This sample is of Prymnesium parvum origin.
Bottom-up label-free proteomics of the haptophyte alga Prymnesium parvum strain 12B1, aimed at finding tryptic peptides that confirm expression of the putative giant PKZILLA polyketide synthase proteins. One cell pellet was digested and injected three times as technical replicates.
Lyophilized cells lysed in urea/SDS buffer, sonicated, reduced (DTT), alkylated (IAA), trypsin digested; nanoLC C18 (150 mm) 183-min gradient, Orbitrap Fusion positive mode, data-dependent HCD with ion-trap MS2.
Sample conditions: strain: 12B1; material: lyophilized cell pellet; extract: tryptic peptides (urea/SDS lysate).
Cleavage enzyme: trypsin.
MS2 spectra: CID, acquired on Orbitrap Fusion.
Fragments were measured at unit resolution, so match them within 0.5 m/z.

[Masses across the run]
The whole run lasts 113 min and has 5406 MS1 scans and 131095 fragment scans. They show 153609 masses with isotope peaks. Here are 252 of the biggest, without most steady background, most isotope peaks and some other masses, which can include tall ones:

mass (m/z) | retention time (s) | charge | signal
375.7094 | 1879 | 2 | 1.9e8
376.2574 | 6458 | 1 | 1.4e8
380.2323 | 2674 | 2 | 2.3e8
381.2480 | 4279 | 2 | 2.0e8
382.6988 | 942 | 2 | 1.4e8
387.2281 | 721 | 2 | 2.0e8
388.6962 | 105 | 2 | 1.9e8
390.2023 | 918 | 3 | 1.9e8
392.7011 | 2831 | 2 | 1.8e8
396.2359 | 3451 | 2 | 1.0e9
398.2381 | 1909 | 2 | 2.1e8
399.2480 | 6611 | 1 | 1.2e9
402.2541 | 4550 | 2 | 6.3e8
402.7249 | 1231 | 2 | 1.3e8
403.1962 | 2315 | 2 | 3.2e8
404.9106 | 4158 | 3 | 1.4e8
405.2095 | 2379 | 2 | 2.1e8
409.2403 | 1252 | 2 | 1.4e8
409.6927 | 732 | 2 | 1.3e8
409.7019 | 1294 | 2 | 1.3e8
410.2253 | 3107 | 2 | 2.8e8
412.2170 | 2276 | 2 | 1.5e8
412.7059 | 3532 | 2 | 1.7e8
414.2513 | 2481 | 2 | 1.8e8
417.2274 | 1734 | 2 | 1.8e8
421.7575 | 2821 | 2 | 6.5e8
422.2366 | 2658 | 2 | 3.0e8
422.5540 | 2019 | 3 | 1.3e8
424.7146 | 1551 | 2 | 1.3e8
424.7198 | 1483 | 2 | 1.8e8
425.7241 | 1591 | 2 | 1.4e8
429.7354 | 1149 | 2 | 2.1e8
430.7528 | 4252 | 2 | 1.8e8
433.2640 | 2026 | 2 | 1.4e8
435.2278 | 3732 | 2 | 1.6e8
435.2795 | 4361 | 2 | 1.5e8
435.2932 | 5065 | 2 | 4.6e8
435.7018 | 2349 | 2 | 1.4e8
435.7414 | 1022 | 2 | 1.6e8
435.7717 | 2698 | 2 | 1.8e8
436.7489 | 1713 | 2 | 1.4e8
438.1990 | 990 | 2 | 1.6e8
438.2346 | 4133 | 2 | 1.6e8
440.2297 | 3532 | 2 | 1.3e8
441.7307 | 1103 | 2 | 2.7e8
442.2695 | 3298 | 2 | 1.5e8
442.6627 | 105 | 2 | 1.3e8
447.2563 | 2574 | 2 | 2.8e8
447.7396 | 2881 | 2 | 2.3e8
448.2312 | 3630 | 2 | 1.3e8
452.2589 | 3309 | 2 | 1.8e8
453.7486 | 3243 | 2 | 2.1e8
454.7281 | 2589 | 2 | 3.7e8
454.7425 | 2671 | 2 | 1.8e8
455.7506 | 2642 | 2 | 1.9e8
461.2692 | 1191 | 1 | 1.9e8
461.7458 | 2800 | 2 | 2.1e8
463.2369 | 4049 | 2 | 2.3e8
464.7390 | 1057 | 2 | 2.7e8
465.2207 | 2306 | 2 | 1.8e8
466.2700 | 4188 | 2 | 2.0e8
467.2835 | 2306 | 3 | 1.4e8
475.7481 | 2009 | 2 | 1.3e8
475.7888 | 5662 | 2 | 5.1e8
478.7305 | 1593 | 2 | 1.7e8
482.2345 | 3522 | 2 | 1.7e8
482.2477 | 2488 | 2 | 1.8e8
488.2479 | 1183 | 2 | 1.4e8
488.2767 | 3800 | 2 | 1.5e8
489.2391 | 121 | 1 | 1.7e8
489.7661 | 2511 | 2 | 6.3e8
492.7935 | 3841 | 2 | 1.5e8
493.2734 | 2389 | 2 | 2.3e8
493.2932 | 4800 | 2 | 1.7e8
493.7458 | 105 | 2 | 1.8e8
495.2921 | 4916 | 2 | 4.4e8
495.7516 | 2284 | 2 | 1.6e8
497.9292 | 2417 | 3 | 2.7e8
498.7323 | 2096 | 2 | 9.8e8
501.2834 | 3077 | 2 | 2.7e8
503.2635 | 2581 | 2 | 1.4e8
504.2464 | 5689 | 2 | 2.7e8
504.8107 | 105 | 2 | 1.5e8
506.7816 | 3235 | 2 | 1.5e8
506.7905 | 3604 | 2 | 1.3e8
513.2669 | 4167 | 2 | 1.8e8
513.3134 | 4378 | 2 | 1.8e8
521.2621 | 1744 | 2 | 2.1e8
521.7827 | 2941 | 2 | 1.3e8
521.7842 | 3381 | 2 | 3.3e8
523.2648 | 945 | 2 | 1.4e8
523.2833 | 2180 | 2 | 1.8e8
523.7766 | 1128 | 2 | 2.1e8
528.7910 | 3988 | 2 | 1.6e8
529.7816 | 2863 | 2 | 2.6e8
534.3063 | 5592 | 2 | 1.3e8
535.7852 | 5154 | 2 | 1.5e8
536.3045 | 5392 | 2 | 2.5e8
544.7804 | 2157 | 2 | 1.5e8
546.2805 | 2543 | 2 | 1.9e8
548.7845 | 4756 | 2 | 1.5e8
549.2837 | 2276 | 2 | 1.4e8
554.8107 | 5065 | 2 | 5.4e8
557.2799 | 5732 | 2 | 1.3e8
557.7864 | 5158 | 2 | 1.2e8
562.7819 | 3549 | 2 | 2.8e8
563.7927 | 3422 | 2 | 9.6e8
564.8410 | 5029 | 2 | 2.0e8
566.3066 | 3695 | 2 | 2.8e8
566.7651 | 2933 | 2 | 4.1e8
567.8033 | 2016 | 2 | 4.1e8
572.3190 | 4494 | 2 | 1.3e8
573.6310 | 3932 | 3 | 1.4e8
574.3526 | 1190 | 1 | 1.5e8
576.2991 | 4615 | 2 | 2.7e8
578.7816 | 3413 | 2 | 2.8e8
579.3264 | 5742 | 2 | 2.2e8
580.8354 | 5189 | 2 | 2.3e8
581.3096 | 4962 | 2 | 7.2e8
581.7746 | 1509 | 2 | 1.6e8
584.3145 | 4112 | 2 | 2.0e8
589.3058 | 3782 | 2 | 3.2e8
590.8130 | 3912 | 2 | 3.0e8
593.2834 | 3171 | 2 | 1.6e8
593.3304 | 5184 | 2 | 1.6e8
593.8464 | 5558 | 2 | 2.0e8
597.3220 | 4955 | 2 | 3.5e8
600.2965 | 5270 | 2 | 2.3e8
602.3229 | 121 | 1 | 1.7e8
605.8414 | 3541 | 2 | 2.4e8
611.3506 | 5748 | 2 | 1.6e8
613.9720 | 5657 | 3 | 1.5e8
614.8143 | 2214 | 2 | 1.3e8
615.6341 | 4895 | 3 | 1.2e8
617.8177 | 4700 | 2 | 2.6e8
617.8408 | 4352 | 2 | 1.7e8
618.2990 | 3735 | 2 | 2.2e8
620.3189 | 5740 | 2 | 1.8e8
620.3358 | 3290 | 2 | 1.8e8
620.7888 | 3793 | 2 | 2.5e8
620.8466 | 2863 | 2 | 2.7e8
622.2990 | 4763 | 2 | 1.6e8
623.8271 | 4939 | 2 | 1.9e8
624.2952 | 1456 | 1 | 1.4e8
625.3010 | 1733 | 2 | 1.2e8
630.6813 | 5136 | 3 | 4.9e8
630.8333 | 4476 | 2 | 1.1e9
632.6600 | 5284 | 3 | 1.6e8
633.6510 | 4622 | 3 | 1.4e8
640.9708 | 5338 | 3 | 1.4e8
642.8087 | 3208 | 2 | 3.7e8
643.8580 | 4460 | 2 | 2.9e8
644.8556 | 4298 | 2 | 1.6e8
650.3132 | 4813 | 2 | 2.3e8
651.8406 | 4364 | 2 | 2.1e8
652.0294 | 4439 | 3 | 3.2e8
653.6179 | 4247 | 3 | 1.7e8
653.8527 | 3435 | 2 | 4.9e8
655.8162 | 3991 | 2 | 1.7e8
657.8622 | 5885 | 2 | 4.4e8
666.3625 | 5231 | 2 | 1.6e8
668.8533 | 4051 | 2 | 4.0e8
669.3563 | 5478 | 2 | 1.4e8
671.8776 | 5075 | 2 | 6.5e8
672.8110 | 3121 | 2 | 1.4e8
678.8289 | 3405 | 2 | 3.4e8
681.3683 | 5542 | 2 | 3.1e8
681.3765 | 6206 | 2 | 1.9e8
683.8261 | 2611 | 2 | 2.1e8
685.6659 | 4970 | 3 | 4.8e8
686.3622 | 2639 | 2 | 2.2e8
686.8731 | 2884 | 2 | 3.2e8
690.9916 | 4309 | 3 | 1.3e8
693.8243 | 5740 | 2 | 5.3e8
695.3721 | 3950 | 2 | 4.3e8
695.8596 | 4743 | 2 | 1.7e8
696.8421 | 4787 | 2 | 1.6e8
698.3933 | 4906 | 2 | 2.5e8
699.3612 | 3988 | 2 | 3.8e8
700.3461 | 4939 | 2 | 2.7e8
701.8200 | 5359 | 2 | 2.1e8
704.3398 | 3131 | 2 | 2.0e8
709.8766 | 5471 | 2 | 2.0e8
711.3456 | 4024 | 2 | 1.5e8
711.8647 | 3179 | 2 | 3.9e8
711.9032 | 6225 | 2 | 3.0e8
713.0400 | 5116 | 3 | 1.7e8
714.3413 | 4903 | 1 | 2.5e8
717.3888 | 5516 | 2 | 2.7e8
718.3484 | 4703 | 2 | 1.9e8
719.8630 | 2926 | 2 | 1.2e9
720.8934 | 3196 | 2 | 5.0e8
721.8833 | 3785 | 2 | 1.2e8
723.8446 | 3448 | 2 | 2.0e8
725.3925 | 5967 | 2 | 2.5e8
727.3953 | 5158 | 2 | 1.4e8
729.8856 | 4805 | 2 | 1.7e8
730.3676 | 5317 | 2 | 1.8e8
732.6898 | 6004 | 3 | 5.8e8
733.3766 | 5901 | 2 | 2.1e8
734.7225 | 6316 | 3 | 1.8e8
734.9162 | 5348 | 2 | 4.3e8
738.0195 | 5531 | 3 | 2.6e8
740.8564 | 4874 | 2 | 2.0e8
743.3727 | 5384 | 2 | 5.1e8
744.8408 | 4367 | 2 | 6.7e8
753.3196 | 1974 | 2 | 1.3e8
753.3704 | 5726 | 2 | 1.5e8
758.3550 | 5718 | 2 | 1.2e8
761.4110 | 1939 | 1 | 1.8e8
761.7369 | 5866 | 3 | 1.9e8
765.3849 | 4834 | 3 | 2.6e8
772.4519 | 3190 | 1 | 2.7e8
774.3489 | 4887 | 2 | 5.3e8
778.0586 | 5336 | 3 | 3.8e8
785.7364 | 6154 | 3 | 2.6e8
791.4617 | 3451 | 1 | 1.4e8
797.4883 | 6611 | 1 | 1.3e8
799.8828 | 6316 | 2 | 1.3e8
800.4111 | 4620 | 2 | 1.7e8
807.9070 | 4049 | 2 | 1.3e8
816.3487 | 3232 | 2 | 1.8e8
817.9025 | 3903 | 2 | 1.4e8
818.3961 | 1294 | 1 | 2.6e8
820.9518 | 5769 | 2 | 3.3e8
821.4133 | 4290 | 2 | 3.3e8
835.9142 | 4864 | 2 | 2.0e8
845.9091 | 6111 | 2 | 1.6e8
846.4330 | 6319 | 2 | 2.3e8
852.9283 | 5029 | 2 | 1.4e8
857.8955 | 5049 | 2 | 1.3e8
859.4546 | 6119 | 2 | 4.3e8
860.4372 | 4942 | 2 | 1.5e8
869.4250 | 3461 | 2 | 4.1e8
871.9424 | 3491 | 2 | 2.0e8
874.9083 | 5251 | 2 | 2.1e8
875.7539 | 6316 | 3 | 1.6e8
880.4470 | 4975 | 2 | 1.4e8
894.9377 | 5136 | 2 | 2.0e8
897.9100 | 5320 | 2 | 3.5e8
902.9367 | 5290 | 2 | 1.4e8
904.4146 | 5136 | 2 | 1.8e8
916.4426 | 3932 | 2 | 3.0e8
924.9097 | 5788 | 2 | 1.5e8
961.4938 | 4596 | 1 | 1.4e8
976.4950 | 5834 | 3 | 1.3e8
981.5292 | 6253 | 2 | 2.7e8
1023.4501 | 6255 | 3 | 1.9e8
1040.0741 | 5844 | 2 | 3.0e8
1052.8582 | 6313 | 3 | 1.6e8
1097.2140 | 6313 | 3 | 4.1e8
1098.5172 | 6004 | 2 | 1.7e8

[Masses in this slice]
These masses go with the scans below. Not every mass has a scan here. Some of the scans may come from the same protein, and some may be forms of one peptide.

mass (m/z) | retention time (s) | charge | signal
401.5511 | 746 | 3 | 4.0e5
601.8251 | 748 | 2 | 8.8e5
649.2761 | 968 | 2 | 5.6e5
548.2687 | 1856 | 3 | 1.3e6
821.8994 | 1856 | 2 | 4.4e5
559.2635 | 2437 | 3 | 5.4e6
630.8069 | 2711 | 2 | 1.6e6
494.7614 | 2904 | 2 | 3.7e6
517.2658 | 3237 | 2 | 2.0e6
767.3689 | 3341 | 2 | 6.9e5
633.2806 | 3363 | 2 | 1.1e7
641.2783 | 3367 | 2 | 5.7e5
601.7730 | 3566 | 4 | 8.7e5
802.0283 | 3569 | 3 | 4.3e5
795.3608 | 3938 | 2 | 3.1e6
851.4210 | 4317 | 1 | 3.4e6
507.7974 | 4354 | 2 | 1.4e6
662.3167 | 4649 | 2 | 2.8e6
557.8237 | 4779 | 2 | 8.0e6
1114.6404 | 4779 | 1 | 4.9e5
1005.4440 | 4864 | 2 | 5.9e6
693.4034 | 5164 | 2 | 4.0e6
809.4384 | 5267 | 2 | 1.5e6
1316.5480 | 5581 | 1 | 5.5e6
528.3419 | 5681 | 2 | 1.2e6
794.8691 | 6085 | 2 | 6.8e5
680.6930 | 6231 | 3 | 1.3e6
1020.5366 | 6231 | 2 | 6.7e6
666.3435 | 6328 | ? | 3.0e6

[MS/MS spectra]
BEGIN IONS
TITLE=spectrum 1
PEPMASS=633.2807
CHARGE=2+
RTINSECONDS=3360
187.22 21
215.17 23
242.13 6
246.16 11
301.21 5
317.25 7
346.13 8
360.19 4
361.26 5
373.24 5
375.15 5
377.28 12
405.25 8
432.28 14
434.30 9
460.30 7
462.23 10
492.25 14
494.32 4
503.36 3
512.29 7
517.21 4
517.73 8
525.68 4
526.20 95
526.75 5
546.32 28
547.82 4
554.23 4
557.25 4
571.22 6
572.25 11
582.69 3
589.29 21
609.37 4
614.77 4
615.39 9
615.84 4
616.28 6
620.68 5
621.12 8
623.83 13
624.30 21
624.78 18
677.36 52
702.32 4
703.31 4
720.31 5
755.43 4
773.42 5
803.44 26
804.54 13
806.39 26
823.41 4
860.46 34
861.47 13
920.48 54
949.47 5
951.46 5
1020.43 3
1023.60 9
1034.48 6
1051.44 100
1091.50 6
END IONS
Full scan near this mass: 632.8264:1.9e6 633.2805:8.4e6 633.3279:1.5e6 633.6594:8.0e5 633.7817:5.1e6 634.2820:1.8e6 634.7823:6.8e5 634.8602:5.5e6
Possible peptides:
- TIMNEMNDAAR (prob. 0.99)
Interpreted peaks: 187.22 (a2), 215.17 (b2), 246.16 (y2), 317.25 (y3), 346.13 (b3), 432.28 (y4), 460.30 (b4), 526.20 (y9^2), 546.32 (y5), 571.22 (b5-H2O), 572.25 (b5-NH3), 589.29 (b5), 624.30 (p-H2O^2), 677.36 (y6), 702.32 (b6-H2O), 720.31 (b6), 806.39 (y7), 920.48 (y8), 949.47 (b8), 1020.43 (b9), 1034.48 (y9-NH3), 1051.44 (y9), 1091.50 (b10)

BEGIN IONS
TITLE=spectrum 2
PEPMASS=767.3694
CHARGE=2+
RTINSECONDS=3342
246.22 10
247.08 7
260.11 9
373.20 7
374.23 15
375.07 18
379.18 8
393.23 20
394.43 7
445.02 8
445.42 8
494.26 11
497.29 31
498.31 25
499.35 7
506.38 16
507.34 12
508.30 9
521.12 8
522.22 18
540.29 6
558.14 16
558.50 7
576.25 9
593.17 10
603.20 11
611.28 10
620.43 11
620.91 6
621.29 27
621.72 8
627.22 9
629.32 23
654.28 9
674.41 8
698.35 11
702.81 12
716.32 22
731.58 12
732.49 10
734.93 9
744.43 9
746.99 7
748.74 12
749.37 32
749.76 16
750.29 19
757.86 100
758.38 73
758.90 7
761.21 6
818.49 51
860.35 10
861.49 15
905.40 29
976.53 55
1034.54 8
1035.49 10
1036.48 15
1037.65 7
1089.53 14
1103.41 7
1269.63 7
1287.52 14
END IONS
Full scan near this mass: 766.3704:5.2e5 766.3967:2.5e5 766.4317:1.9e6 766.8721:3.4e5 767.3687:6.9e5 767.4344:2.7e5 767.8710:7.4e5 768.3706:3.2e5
Possible peptides:
- DSELLASGSQDGNIK (prob. 0.99)
Interpreted peaks: 260.11 (y2), 374.23 (y3), 540.29 (b5-H2O), 558.14 (b5), 611.28 (b6-H2O), 629.32 (b6), 674.41 (y6), 698.35 (b7-H2O), 716.32 (b7), 758.38 (p-H2O^2), 818.49 (y8), 860.35 (b9), 905.40 (y9), 976.53 (y10), 1089.53 (y11), 1103.41 (b11)

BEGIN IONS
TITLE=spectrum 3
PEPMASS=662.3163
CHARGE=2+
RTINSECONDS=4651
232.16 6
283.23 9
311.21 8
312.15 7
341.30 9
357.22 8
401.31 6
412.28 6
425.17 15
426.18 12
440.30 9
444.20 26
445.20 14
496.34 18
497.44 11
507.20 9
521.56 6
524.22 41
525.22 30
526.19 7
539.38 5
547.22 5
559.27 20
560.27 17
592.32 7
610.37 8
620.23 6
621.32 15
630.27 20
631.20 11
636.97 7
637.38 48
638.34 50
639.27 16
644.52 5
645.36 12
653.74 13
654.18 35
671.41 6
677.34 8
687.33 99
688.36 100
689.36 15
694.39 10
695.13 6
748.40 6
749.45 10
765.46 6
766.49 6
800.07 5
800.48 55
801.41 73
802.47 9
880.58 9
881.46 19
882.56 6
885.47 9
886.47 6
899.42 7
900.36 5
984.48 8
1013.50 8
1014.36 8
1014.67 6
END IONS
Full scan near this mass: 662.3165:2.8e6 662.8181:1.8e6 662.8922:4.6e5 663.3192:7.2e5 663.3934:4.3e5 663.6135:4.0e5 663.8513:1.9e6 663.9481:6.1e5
Possible peptides:
- YFNVIGADPDGR (prob. 0.99)
Interpreted peaks: 232.16 (y2), 283.23 (a2), 311.21 (b2), 425.17 (b3), 444.20 (y4), 496.34 (a4), 507.20 (b4-NH3), 524.22 (b4), 559.27 (y5), 620.23 (b5-NH3), 630.27 (y6), 631.20 (y6 13C), 637.38 (b5), 654.18 (p-NH3^2), 677.34 (b6-NH3), 687.33 (y7), 694.39 (b6), 748.40 (b7-NH3), 765.46 (b7), 800.48 (y8), 881.46 (y9-H2O), 882.56 (y9-H2O 13C), 899.42 (y9), 1013.50 (y10)

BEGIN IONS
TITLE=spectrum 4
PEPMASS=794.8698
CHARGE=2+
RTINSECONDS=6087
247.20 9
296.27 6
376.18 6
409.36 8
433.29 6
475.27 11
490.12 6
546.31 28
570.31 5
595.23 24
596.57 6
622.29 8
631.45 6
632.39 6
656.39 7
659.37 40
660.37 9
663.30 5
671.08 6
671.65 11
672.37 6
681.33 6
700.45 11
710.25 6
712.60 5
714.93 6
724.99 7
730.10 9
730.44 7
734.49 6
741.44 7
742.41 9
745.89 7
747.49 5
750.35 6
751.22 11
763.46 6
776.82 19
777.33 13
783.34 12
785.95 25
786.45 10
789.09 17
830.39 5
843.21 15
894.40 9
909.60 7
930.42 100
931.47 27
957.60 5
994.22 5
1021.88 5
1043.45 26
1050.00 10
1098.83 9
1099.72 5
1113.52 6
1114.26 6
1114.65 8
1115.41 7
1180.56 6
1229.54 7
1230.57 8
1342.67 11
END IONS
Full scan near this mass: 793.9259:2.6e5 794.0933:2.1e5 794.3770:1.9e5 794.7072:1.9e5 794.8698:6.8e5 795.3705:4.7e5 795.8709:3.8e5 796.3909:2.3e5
Possible peptides:
- FVLDAISTM[+15.9949]WM[+15.9949]DK (prob. 0.99)
Interpreted peaks: 247.20 (b2), 475.27 (b4), 546.31 (b5), 595.23 (y4), 631.45 (a6), 659.37 (b6), 660.37 (b6 13C), 742.41 (y5), 785.95 (p-H2O^2), 843.21 (y6), 930.42 (y7), 931.47 (y7 13C), 1043.45 (y8), 1114.65 (y9), 1180.56 (b10), 1229.54 (y10), 1342.67 (y11)

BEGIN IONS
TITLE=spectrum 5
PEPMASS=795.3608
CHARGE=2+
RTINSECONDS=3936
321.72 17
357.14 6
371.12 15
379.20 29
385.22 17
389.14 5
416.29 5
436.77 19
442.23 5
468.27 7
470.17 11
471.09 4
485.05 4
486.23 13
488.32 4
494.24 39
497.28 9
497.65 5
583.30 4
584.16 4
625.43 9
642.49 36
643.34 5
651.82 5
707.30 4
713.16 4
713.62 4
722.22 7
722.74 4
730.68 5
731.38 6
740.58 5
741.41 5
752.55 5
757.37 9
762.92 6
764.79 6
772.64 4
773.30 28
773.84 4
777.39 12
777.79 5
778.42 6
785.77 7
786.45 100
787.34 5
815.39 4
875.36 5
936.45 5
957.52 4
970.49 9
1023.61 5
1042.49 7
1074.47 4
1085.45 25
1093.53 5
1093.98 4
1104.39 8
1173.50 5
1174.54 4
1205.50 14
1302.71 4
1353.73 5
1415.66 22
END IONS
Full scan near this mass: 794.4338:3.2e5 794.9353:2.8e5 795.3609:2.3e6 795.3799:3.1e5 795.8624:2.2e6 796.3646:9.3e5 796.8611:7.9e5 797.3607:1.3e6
Possible peptides:
- [+42.0106]-MNTVDDDDRTPLR (prob. 0.99)
Interpreted peaks: 371.12 (b3-H2O), 379.20 (y6^2), 385.22 (y3), 389.14 (b3), 436.77 (y7^2), 468.27 (y4-H2O), 470.17 (b4-H2O), 486.23 (y4), 488.32 (b4), 494.24 (y8^2), 625.43 (y5-NH3), 642.49 (y5), 643.34 (y5 13C), 757.37 (y6), 786.45 (p-H2O^2), 815.39 (b7-H2O), 970.49 (y8-NH3), 1085.45 (y9-NH3), 1104.39 (b9), 1205.50 (b10), 1415.66 (b12)

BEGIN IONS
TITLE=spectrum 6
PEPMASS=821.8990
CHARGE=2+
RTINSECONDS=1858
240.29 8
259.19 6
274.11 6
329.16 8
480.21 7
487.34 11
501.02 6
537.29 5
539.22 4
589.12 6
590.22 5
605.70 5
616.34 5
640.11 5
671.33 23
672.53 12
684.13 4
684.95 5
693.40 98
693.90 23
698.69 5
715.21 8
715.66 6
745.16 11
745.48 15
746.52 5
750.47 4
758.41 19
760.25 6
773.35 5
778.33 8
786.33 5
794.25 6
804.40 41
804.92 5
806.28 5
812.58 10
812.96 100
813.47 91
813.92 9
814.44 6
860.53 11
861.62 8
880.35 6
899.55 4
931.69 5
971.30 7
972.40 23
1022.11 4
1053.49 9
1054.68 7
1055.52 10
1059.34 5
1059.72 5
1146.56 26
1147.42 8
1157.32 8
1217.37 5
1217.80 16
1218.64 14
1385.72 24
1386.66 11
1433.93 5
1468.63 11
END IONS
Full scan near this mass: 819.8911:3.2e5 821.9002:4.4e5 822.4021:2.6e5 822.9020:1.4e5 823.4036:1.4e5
Possible peptides:
- EKPAASQADEEAAAVR (prob. 0.99)
Interpreted peaks: 240.29 (b2-H2O), 274.11 (y2), 480.21 (b5-NH3), 487.34 (y5), 616.34 (y6), 693.40 (y14^2), 745.48 (y7), 746.52 (y7 13C), 812.96 (p-H2O^2), 860.53 (y8), 861.62 (y8 13C), 880.35 (b9-H2O), 931.69 (y9), 1059.72 (y10), 1146.56 (y11), 1147.42 (y11 13C), 1217.80 (y12), 1218.64 (y12 13C), 1385.72 (y14), 1386.66 (y14 13C), 1468.63 (b15)

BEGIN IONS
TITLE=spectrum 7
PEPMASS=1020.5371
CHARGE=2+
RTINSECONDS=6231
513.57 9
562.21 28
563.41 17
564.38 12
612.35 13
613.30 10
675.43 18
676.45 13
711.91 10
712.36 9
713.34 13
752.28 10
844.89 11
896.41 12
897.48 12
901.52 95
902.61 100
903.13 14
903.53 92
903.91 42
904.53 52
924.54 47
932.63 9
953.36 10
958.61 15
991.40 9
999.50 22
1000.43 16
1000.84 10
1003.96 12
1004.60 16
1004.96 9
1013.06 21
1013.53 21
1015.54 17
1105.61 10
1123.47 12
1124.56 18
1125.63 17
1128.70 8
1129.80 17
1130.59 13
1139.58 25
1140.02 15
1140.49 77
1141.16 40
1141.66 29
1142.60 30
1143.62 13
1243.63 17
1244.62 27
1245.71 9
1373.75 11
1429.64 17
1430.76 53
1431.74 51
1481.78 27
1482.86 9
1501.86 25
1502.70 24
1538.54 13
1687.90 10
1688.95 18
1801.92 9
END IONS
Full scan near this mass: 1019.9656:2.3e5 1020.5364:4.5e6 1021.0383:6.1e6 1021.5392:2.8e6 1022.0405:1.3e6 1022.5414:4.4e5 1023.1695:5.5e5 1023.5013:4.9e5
Possible peptides:
- IQLWAGENLNPELGSSIAK (prob. 0.90)
Interpreted peaks: 562.21 (y6), 612.35 (b5), 675.43 (y7), 901.52 (y9), 1015.54 (y10), 1128.70 (y11), 1139.58 (b10), 1481.78 (y15-H2O), 1482.86 (y15-H2O 13C)

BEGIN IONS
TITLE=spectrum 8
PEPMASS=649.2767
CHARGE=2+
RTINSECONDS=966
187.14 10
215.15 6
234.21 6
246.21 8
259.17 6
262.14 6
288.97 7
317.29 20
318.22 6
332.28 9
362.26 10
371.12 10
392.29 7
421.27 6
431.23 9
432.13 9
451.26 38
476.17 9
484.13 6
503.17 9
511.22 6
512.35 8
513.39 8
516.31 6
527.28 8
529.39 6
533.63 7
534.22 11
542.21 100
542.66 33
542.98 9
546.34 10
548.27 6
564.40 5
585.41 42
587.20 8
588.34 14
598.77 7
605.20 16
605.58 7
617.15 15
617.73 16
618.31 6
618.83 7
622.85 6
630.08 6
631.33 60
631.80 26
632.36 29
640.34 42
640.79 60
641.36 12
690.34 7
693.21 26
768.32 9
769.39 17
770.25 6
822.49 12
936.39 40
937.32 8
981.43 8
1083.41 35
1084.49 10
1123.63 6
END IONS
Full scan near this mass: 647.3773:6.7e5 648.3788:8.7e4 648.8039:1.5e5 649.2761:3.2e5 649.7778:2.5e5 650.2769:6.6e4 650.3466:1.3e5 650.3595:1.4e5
Against scan 1, the neutral mass is about 31.99 Da heavier. Recurring here: scan 1's b2, y2, y3 and y5. Shifted by that mass, divided by the ion's charge: that scan's b8 to 981.43, b10 to 1123.63, y9 to 1083.41, y9^2 to 542.21.
Possible peptides:
- TIM[+15.9949]NEM[+15.9949]NDAAR (prob. 0.99)
Interpreted peaks: 187.14 (a2), 215.15 (b2), 246.21 (y2), 317.29 (y3), 362.26 (b3), 476.17 (b4), 529.39 (y5-NH3), 542.21 (y9^2), 546.34 (y5), 587.20 (b5-H2O), 588.34 (b5-NH3), 598.77 (y10^2), 605.20 (b5), 640.34 (p-H2O^2), 693.21 (y6), 822.49 (y7), 936.39 (y8), 937.32 (y8 13C), 981.43 (b8), 1083.41 (y9), 1084.49 (y9 13C), 1123.63 (b10)

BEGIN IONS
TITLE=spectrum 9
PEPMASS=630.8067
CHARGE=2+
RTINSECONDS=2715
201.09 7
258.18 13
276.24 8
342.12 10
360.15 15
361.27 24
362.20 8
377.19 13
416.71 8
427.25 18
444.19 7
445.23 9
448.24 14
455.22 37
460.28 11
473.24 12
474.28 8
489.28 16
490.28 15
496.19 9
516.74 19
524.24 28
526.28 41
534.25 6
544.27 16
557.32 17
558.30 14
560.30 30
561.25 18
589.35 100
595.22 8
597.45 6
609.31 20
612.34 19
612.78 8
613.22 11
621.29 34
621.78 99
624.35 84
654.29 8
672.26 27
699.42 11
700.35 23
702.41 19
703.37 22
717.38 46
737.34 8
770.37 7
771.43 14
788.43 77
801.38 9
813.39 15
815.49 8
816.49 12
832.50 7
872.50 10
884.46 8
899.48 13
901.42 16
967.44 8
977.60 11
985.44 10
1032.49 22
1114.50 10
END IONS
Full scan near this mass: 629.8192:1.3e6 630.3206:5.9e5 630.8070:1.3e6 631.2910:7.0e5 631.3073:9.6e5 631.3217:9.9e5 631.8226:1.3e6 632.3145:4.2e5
Possible peptides:
- EVMIAQPEDTK (prob. 0.99)
Interpreted peaks: 201.09 (a2), 342.12 (b3-H2O), 360.15 (b3), 445.23 (a4), 455.22 (b4-H2O), 473.24 (b4), 516.74 (y9^2), 526.28 (b5-H2O), 544.27 (b5), 589.35 (y5), 621.78 (p-H2O^2), 654.29 (b6-H2O), 672.26 (b6), 700.35 (y6-NH3), 717.38 (y6), 770.37 (y7-H2O), 788.43 (y7), 884.46 (y8-NH3), 901.42 (y8), 985.44 (a9), 1032.49 (y9), 1114.50 (b10)

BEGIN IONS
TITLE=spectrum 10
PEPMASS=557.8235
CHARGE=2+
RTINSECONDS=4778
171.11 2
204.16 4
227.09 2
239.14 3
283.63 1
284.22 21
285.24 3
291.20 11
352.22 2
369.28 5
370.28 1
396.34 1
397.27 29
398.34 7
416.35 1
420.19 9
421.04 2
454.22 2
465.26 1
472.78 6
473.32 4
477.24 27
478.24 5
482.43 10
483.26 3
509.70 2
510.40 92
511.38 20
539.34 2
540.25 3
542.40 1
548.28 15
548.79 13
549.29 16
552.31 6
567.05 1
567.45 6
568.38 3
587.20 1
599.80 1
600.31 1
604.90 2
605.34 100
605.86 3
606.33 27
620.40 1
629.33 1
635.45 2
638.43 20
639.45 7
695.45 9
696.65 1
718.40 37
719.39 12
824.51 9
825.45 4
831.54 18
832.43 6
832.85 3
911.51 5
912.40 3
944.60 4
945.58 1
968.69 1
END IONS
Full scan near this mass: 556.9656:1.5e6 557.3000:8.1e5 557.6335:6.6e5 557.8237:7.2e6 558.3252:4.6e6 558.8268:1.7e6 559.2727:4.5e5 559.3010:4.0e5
Possible peptides:
- GLLLLGAGESGK (prob. 0.99)
Interpreted peaks: 171.11 (b2), 204.16 (y2), 284.22 (b3), 291.20 (y3), 369.28 (a4), 397.27 (b4), 398.34 (b4 13C), 420.19 (y4), 421.04 (y4 13C), 472.78 (y10^2), 477.24 (y5), 478.24 (y5 13C), 482.43 (a5), 510.40 (b5), 511.38 (b5 13C), 548.28 (y6), 548.79 (p-H2O^2), 567.45 (b6), 568.38 (b6 13C), 605.34 (y7), 638.43 (b7), 639.45 (b7 13C), 695.45 (b8), 718.40 (y8), 719.39 (y8 13C), 824.51 (b9), 825.45 (b9 13C), 831.54 (y9), 832.43 (y9 13C), 911.51 (b10), 912.40 (b10 13C), 944.60 (y10), 945.58 (y10 13C)

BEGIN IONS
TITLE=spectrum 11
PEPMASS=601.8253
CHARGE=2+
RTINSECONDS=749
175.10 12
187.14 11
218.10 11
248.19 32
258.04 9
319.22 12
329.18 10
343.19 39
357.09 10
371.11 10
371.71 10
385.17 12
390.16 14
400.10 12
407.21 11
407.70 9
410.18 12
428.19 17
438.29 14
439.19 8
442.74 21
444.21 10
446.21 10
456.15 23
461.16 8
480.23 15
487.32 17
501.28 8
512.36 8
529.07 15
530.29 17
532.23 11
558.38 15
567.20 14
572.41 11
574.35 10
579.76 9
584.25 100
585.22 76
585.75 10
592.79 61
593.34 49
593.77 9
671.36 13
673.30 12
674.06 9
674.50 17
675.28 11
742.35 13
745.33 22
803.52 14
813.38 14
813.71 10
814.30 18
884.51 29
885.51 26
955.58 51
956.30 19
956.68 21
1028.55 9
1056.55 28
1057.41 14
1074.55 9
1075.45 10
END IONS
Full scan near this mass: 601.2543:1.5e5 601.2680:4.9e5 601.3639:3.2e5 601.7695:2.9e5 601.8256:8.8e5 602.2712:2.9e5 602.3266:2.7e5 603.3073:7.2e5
Possible peptides:
- RGTEQVAAAATK (prob. 0.99)
Interpreted peaks: 248.19 (y2), 319.22 (y3), 390.16 (y4), 444.21 (b4), 461.16 (y5), 532.23 (y6), 572.41 (b5), 592.79 (p-H2O^2), 671.36 (b6), 742.35 (b7), 813.38 (b8), 884.51 (b9), 955.58 (b10), 1028.55 (y11-H2O or a11), 1056.55 (b11), 1057.41 (b11 13C)

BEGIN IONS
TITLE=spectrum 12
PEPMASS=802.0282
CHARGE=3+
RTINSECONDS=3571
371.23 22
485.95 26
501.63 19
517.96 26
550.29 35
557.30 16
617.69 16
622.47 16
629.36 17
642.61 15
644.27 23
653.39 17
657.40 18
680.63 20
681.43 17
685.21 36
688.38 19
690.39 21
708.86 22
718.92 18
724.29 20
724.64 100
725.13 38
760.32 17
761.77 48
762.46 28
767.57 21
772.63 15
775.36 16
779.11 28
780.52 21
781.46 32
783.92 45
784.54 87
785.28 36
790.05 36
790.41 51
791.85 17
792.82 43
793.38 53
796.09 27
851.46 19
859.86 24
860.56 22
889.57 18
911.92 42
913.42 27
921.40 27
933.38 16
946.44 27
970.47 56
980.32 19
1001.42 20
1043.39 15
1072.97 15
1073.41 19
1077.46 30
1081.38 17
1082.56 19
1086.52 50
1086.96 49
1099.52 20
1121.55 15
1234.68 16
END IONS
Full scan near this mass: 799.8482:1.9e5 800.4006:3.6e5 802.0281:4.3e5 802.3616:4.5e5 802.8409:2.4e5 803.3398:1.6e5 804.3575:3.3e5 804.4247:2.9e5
Possible peptides:
- MTPDHPELAELAEGNNGAADHSK (prob. 0.99)
Interpreted peaks: 371.23 (y3), 485.95 (y10^2), 550.29 (y11^2), 557.30 (y5), 617.69 (b11^2), 642.61 (y13^2), 644.27 (b12-H2O^2), 653.39 (b12^2), 685.21 (y7), 708.86 (b13-H2O^2), 724.64 (b21^3 or y21^3), 796.09 (p-H2O^3), 851.46 (b16-H2O^2), 860.56 (b16^2), 911.92 (y18^2), 913.42 (y9), 921.40 (b8), 970.47 (y10), 980.32 (y19^2), 1086.52 (y21^2), 1099.52 (y11), 1121.55 (b10), 1234.68 (b11)

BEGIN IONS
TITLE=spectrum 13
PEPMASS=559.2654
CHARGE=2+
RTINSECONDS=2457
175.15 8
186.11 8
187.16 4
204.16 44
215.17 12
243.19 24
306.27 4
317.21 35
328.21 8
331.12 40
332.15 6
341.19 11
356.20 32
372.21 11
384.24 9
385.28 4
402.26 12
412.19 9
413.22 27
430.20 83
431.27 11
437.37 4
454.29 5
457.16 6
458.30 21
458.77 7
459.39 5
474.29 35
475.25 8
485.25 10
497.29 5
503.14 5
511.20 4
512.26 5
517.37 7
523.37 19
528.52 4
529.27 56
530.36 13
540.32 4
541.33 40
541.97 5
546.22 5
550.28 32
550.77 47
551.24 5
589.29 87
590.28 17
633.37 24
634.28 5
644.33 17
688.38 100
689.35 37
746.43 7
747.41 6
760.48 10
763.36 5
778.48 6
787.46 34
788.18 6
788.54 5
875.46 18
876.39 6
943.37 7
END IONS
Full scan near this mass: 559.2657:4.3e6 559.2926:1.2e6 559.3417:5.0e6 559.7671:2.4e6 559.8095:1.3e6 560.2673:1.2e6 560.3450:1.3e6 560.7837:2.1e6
Possible peptides:
- SDQVVDPAMR (prob. 0.95)
Interpreted peaks: 306.27 (y2), 331.12 (b3), 402.26 (a4), 412.19 (b4-H2O), 413.22 (b4-NH3), 430.20 (b4), 431.27 (b4 13C), 457.16 (y4-NH3), 458.30 (y8^2), 474.29 (y4), 475.25 (y4 13C), 511.20 (b5-H2O), 512.26 (b5-NH3), 529.27 (b5), 530.36 (b5 13C), 550.28 (p-H2O^2), 589.29 (y5), 590.28 (y5 13C), 644.33 (b6), 688.38 (y6), 689.35 (y6 13C), 787.46 (y7), 943.37 (b9)

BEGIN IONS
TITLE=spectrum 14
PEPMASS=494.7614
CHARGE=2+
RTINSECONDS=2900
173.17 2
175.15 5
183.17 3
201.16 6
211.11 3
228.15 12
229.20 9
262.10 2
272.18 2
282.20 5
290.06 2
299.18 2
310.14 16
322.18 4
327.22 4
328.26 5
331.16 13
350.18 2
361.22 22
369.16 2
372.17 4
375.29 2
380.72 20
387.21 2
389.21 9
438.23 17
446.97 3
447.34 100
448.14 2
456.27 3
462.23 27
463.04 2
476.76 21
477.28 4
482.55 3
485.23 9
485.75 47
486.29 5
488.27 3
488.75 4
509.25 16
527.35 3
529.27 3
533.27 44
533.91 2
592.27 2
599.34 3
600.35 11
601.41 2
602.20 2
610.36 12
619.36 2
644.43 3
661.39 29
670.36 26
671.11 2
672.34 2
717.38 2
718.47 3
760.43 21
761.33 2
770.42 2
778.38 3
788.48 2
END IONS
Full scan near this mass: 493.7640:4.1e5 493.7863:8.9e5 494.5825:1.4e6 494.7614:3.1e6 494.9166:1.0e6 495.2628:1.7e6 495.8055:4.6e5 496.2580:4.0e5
Possible peptides:
- EVVQATWR (prob. 0.98)
Interpreted peaks: 175.15 (y1), 201.16 (a2), 211.11 (b2-H2O), 310.14 (b3-H2O), 328.26 (b3), 331.16 (y5^2), 361.22 (y2), 380.72 (y6^2), 438.23 (b4-H2O), 456.27 (b4), 462.23 (y3), 463.04 (y3 13C), 485.75 (p-H2O^2), 509.25 (b5-H2O), 527.35 (b5), 533.27 (y4), 600.35 (a6), 610.36 (b6-H2O), 644.43 (y5-NH3), 661.39 (y5), 760.43 (y6), 761.33 (y6 13C)

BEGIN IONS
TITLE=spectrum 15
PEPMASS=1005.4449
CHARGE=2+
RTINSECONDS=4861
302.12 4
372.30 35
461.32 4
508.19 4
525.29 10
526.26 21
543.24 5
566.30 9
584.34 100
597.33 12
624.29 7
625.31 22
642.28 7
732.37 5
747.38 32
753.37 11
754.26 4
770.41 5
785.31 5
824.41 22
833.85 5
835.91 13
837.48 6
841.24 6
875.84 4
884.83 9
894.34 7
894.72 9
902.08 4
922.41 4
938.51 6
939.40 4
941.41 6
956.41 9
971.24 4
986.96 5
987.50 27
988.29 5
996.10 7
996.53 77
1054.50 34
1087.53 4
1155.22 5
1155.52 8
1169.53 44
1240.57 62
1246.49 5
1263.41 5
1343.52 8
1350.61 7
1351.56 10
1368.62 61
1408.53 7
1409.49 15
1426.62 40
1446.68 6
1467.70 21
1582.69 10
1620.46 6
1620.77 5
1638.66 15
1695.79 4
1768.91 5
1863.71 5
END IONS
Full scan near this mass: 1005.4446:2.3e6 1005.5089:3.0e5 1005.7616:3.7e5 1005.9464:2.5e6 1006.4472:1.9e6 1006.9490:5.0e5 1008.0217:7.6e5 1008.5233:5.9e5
Possible peptides:
- QLGEDVQADC[+57.0215]FYPDGPAK (prob. 0.99)
Interpreted peaks: 372.30 (y4), 525.29 (b5-H2O), 526.26 (b5-NH3), 543.24 (b5), 566.30 (y6-H2O), 584.34 (y6), 624.29 (b6-H2O), 625.31 (b6-NH3), 642.28 (b6), 747.38 (y7), 753.37 (b7-NH3), 754.26 (b7-NH3 13C), 770.41 (b7), 824.41 (b8-NH3), 884.83 (y16^2), 894.34 (y8), 938.51 (b9-H2O), 941.41 (y17^2), 956.41 (b9), 996.53 (p-H2O^2), 1054.50 (y9), 1169.53 (y10), 1240.57 (y11), 1246.49 (b11-NH3), 1263.41 (b11), 1350.61 (y12-H2O), 1351.56 (y12-NH3), 1368.62 (y12), 1408.53 (b12-H2O), 1409.49 (b12-NH3), 1426.62 (b12), 1467.70 (y13), 1582.69 (y14), 1620.77 (b14-H2O), 1638.66 (b14), 1695.79 (b15), 1768.91 (y16)

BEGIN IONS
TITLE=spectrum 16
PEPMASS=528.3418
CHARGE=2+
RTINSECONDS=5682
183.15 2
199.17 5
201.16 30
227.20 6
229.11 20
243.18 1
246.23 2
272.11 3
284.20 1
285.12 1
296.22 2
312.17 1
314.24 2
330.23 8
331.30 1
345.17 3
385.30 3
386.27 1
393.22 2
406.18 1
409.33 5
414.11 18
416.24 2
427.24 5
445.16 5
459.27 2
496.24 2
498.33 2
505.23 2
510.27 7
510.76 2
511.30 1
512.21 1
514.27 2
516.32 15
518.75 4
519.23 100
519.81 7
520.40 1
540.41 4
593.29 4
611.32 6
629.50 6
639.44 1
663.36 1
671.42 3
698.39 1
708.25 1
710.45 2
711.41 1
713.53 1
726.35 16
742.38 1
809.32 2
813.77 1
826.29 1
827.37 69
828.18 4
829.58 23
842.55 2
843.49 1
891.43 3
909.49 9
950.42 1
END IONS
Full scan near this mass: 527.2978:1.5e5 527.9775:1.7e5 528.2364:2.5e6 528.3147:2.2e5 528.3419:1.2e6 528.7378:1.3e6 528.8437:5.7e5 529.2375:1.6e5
Possible peptides:
- LLSLLGQALK (prob. 0.99)
Interpreted peaks: 199.17 (a2), 227.20 (b2), 409.33 (b4-H2O), 427.24 (b4), 498.33 (y5-H2O), 516.32 (y5), 519.23 (p-H2O^2), 540.41 (b5), 629.50 (y6), 829.58 (y8), 909.49 (b9)

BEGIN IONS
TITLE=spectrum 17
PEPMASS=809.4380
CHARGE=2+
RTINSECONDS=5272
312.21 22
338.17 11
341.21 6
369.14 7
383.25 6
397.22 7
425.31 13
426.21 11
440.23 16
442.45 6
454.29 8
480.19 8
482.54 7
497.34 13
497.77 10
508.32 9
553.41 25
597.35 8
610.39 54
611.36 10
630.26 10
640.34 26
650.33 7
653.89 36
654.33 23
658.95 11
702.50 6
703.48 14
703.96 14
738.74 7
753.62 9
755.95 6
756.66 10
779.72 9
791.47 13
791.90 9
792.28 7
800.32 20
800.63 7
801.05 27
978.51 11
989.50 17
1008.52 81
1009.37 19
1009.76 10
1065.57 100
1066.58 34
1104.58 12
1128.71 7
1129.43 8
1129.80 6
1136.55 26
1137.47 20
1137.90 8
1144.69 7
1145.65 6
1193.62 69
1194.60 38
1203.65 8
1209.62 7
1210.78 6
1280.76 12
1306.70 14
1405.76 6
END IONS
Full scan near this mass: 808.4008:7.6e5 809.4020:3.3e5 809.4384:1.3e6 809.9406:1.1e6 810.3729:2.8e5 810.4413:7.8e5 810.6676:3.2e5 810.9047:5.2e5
Possible peptides:
- IVVIGAGPTGLC[+57.0215]AAYR (prob. 0.99)
Interpreted peaks: 312.21 (b3), 338.17 (y2), 425.31 (b4), 454.29 (a5), 480.19 (y4), 482.54 (b5), 553.41 (b6), 597.35 (y12^2), 610.39 (b7), 611.36 (b7 13C), 640.34 (y5), 653.89 (y13^2), 703.48 (y14^2), 800.32 (p-H2O^2), 978.51 (b11), 1008.52 (y9), 1009.37 (y9 13C), 1065.57 (y10), 1066.58 (y10 13C), 1136.55 (y11), 1137.47 (y11 13C), 1193.62 (y12), 1194.60 (y12 13C), 1209.62 (b13), 1210.78 (b13 13C), 1280.76 (b14), 1306.70 (y13), 1405.76 (y14)

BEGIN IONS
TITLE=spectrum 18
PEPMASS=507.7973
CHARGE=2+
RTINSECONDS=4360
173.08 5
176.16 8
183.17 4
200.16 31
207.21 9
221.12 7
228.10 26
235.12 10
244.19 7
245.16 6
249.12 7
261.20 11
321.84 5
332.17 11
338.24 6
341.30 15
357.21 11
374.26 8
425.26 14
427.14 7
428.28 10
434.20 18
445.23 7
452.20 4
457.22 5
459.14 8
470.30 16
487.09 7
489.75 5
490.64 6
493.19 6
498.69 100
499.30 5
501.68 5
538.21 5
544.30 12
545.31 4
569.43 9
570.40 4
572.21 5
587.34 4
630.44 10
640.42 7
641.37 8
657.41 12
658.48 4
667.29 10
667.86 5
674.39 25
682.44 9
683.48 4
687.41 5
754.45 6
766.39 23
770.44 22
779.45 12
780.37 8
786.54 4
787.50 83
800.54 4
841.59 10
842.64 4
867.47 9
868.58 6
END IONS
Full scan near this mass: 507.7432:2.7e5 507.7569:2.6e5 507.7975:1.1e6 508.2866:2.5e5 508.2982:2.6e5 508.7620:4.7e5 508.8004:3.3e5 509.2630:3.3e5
Possible peptides:
- NILSNVINK (prob. 0.99)
Interpreted peaks: 200.16 (a2), 228.10 (b2), 244.19 (y2-NH3), 261.20 (y2), 341.30 (b3), 357.21 (y3-NH3), 374.26 (y3), 428.28 (b4), 498.69 (p-H2O^2), 587.34 (y5), 641.37 (b6), 657.41 (y6-NH3), 658.48 (y6-NH3 13C), 674.39 (y6), 754.45 (b7), 770.44 (y7-NH3), 787.50 (y7)

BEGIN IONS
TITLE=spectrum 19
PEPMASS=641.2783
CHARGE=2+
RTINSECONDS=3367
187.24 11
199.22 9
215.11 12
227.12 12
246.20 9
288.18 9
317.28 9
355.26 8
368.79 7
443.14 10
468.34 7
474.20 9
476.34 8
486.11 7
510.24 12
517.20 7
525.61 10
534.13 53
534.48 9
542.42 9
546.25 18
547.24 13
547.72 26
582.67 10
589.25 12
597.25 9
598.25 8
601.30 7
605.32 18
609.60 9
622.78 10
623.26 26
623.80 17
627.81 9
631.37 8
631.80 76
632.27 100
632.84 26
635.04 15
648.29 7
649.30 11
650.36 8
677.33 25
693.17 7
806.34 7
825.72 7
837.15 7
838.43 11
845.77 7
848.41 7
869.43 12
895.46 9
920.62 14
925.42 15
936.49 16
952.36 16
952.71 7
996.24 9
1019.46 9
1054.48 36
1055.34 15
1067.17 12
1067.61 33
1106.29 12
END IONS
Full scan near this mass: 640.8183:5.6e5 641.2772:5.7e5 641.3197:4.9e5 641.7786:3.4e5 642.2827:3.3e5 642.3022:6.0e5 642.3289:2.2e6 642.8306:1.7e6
Compared with scan 8, this peptide measures about 16.00 Da lighter. Recurring here: that scan's b2, b4, b5, y2, y3 and y5. Shifted by that mass, divided by the ion's charge: that scan's y6 to 677.33, y7 to 806.34, y8 to 920.62, y9 to 1067.61, y9^2 to 534.13.
Possible peptides:
- TIM[+15.9949]NEMNDAAR (prob. 0.90)
- TIMNEM[+15.9949]NDAAR (prob. 0.10)
Positional isomers that this scan does not fully resolve.
Interpreted peaks, assuming the first: 187.24 (a2), 215.11 (b2), 246.20 (y2), 317.28 (y3), 476.34 (b4), 534.13 (y9^2), 546.25 (y5), 605.32 (b5), 632.27 (p-H2O^2), 677.33 (y6), 806.34 (y7), 920.62 (y8), 1019.46 (b9-NH3), 1067.61 (y9)

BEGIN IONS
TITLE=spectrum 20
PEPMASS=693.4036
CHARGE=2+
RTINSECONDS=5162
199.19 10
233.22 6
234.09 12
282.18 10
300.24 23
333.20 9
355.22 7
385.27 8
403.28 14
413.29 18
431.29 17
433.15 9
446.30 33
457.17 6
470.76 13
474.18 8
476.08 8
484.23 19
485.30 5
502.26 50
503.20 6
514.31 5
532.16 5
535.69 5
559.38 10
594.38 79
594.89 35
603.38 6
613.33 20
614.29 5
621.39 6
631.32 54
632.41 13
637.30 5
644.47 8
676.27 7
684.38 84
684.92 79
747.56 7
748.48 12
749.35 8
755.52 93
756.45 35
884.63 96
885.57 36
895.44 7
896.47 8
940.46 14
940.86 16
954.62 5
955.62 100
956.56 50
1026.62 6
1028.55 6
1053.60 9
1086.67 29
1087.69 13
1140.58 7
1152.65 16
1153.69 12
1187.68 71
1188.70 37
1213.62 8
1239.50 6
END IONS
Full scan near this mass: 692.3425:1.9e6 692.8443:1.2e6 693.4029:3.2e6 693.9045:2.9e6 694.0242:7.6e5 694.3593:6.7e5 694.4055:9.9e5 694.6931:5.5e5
Possible peptides:
- VVTMAEPVILVSK (prob. 0.99)
Interpreted peaks: 199.19 (b2), 234.09 (y2), 282.18 (b3-H2O), 300.24 (b3), 333.20 (y3), 403.28 (a4), 413.29 (b4-H2O), 431.29 (b4), 446.30 (y4), 474.18 (a5), 484.23 (b5-H2O), 502.26 (b5), 503.20 (b5 13C), 559.38 (y5), 594.38 (y11^2), 603.38 (a6), 613.33 (b6-H2O), 614.29 (b6-H2O 13C), 631.32 (b6), 632.41 (b6 13C), 684.38 (p-H2O^2), 755.52 (y7), 756.45 (y7 13C), 884.63 (y8), 885.57 (y8 13C), 940.46 (b9), 955.62 (y9), 956.56 (y9 13C), 1053.60 (b10), 1086.67 (y10), 1087.69 (y10 13C), 1152.65 (b11), 1153.69 (b11 13C), 1187.68 (y11), 1188.70 (y11 13C)

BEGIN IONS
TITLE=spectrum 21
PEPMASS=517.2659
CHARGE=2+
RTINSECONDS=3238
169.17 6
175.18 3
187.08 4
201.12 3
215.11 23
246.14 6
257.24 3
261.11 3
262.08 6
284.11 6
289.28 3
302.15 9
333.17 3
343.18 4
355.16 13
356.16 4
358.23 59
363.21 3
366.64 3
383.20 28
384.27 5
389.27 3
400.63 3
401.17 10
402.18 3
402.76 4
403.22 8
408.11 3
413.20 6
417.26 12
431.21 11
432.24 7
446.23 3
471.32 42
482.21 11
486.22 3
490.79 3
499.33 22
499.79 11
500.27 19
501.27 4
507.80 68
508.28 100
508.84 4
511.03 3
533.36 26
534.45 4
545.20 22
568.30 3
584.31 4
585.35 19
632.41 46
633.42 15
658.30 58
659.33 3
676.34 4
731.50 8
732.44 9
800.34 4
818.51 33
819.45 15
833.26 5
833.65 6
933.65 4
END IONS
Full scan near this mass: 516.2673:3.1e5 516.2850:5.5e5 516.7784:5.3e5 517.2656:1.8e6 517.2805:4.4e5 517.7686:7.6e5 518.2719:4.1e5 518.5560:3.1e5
Possible peptides:
- EATFNLPNK (prob. 0.98)
Interpreted peaks: 201.12 (b2), 261.11 (y2), 284.11 (b3-H2O), 302.15 (b3), 358.23 (y3), 417.26 (y7^2), 431.21 (b4-H2O), 471.32 (y4), 508.28 (p-H2O^2), 545.20 (b5-H2O), 568.30 (y5-NH3), 585.35 (y5), 658.30 (b6-H2O), 676.34 (b6), 732.44 (y6)

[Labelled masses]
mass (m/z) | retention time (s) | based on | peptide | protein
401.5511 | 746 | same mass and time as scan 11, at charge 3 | RGTEQVAAAATK | PDZ domain-containing protein (A0AB34IJW3)
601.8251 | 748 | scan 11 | RGTEQVAAAATK | PDZ domain-containing protein (A0AB34IJW3)
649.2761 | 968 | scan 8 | TIM[+15.9949]NEM[+15.9949]NDAAR | Uncharacterized protein (A0AB34J8I8)
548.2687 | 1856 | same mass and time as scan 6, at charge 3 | EKPAASQADEEAAAVR | PDZ domain-containing protein (A0AB34IJW3)
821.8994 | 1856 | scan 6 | EKPAASQADEEAAAVR | PDZ domain-containing protein (A0AB34IJW3)
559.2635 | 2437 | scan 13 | SDQVVDPAMR | Uncharacterized protein (A0AB34J8I8)
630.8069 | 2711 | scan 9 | EVMIAQPEDTK | NAD-dependent epimerase/dehydratase domain-containing protein (A0AB34K807)
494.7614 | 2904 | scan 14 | EVVQATWR | YdbS-like PH domain-containing protein (A0AB34JZX6)
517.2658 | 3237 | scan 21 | EATFNLPNK | NAD-dependent epimerase/dehydratase domain-containing protein (A0AB34K807)
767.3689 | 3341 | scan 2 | DSELLASGSQDGNIK | WD40 repeat-containing protein SMU1 (A0AB34IC34)
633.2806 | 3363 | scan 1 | TIMNEMNDAAR | Uncharacterized protein (A0AB34J8I8)
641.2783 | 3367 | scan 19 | TIM[+15.9949]NEMNDAAR (site uncertain) | Uncharacterized protein (A0AB34J8I8)
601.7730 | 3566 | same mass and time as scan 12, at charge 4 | MTPDHPELAELAEGNNGAADHSK | NAD-dependent epimerase/dehydratase domain-containing protein (A0AB34K807)
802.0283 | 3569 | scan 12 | MTPDHPELAELAEGNNGAADHSK | NAD-dependent epimerase/dehydratase domain-containing protein (A0AB34K807)
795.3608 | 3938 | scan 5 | [+42.0106]-MNTVDDDDRTPLR | NAD-dependent epimerase/dehydratase domain-containing protein (A0AB34K807)
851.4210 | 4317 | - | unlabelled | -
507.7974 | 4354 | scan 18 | NILSNVINK | NAD-dependent epimerase/dehydratase domain-containing protein (A0AB34K807)
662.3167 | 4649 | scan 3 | YFNVIGADPDGR | NAD-dependent epimerase/dehydratase domain-containing protein (A0AB34K807)
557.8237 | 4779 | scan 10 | GLLLLGAGESGK | Uncharacterized protein (A0AB34J8I8)
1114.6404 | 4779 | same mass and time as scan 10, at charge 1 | GLLLLGAGESGK | Uncharacterized protein (A0AB34J8I8)
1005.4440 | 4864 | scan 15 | QLGEDVQADC[+57.0215]FYPDGPAK | YdbS-like PH domain-containing protein (A0AB34JZX6)
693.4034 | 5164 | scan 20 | VVTMAEPVILVSK | NAD-dependent epimerase/dehydratase domain-containing protein (A0AB34K807)
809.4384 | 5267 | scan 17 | IVVIGAGPTGLC[+57.0215]AAYR | NAD-dependent epimerase/dehydratase domain-containing protein (A0AB34K807)
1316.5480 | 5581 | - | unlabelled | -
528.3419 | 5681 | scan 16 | LLSLLGQALK | WD40 repeat-containing protein SMU1 (A0AB34IC34)
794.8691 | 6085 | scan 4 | FVLDAISTM[+15.9949]WM[+15.9949]DK | Uncharacterized protein (A0AB34J8I8)
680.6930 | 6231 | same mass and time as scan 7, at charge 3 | IQLWAGENLNPELGSSIAK | Uncharacterized protein (A0AB34J8I8)
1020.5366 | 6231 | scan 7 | IQLWAGENLNPELGSSIAK | Uncharacterized protein (A0AB34J8I8)
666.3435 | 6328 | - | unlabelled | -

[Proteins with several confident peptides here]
- Scans 1, 4, 7, 8, 10, 13 and 19: 5 peptides of Uncharacterized protein (AB1Y20_003966, A0AB34J8I8). These scans cover residues 9-18, 27-37, 40-51, 111-129 and 333-345 of its 352 residues.
- Scans 2 and 16: 2 peptides of WD40 repeat-containing protein SMU1 (AB1Y20_014660, A0AB34IC34). These scans cover residues 164-173 and 278-292 of its 518 residues.
- Scans 3, 5, 9, 12, 17, 18, 20 and 21: 8 peptides of NAD-dependent epimerase/dehydratase domain-containing protein (AB1Y20_001196, A0AB34K807). These scans cover residues 1-13, 273-284, 467-482, 646-654, 732-754, 932-940, 999-1009 and 1147-1159 of its 1212 residues.
- Scans 6 and 11: 2 peptides of PDZ domain-containing protein (AB1Y20_013720, A0AB34IJW3). These scans cover residues 153-168 and 361-372 of its 407 residues.
- Scans 14 and 15: 2 peptides of YdbS-like PH domain-containing protein (AB1Y20_014949, A0AB34JZX6). These scans cover residues 133-140 and 186-203 of its 230 residues.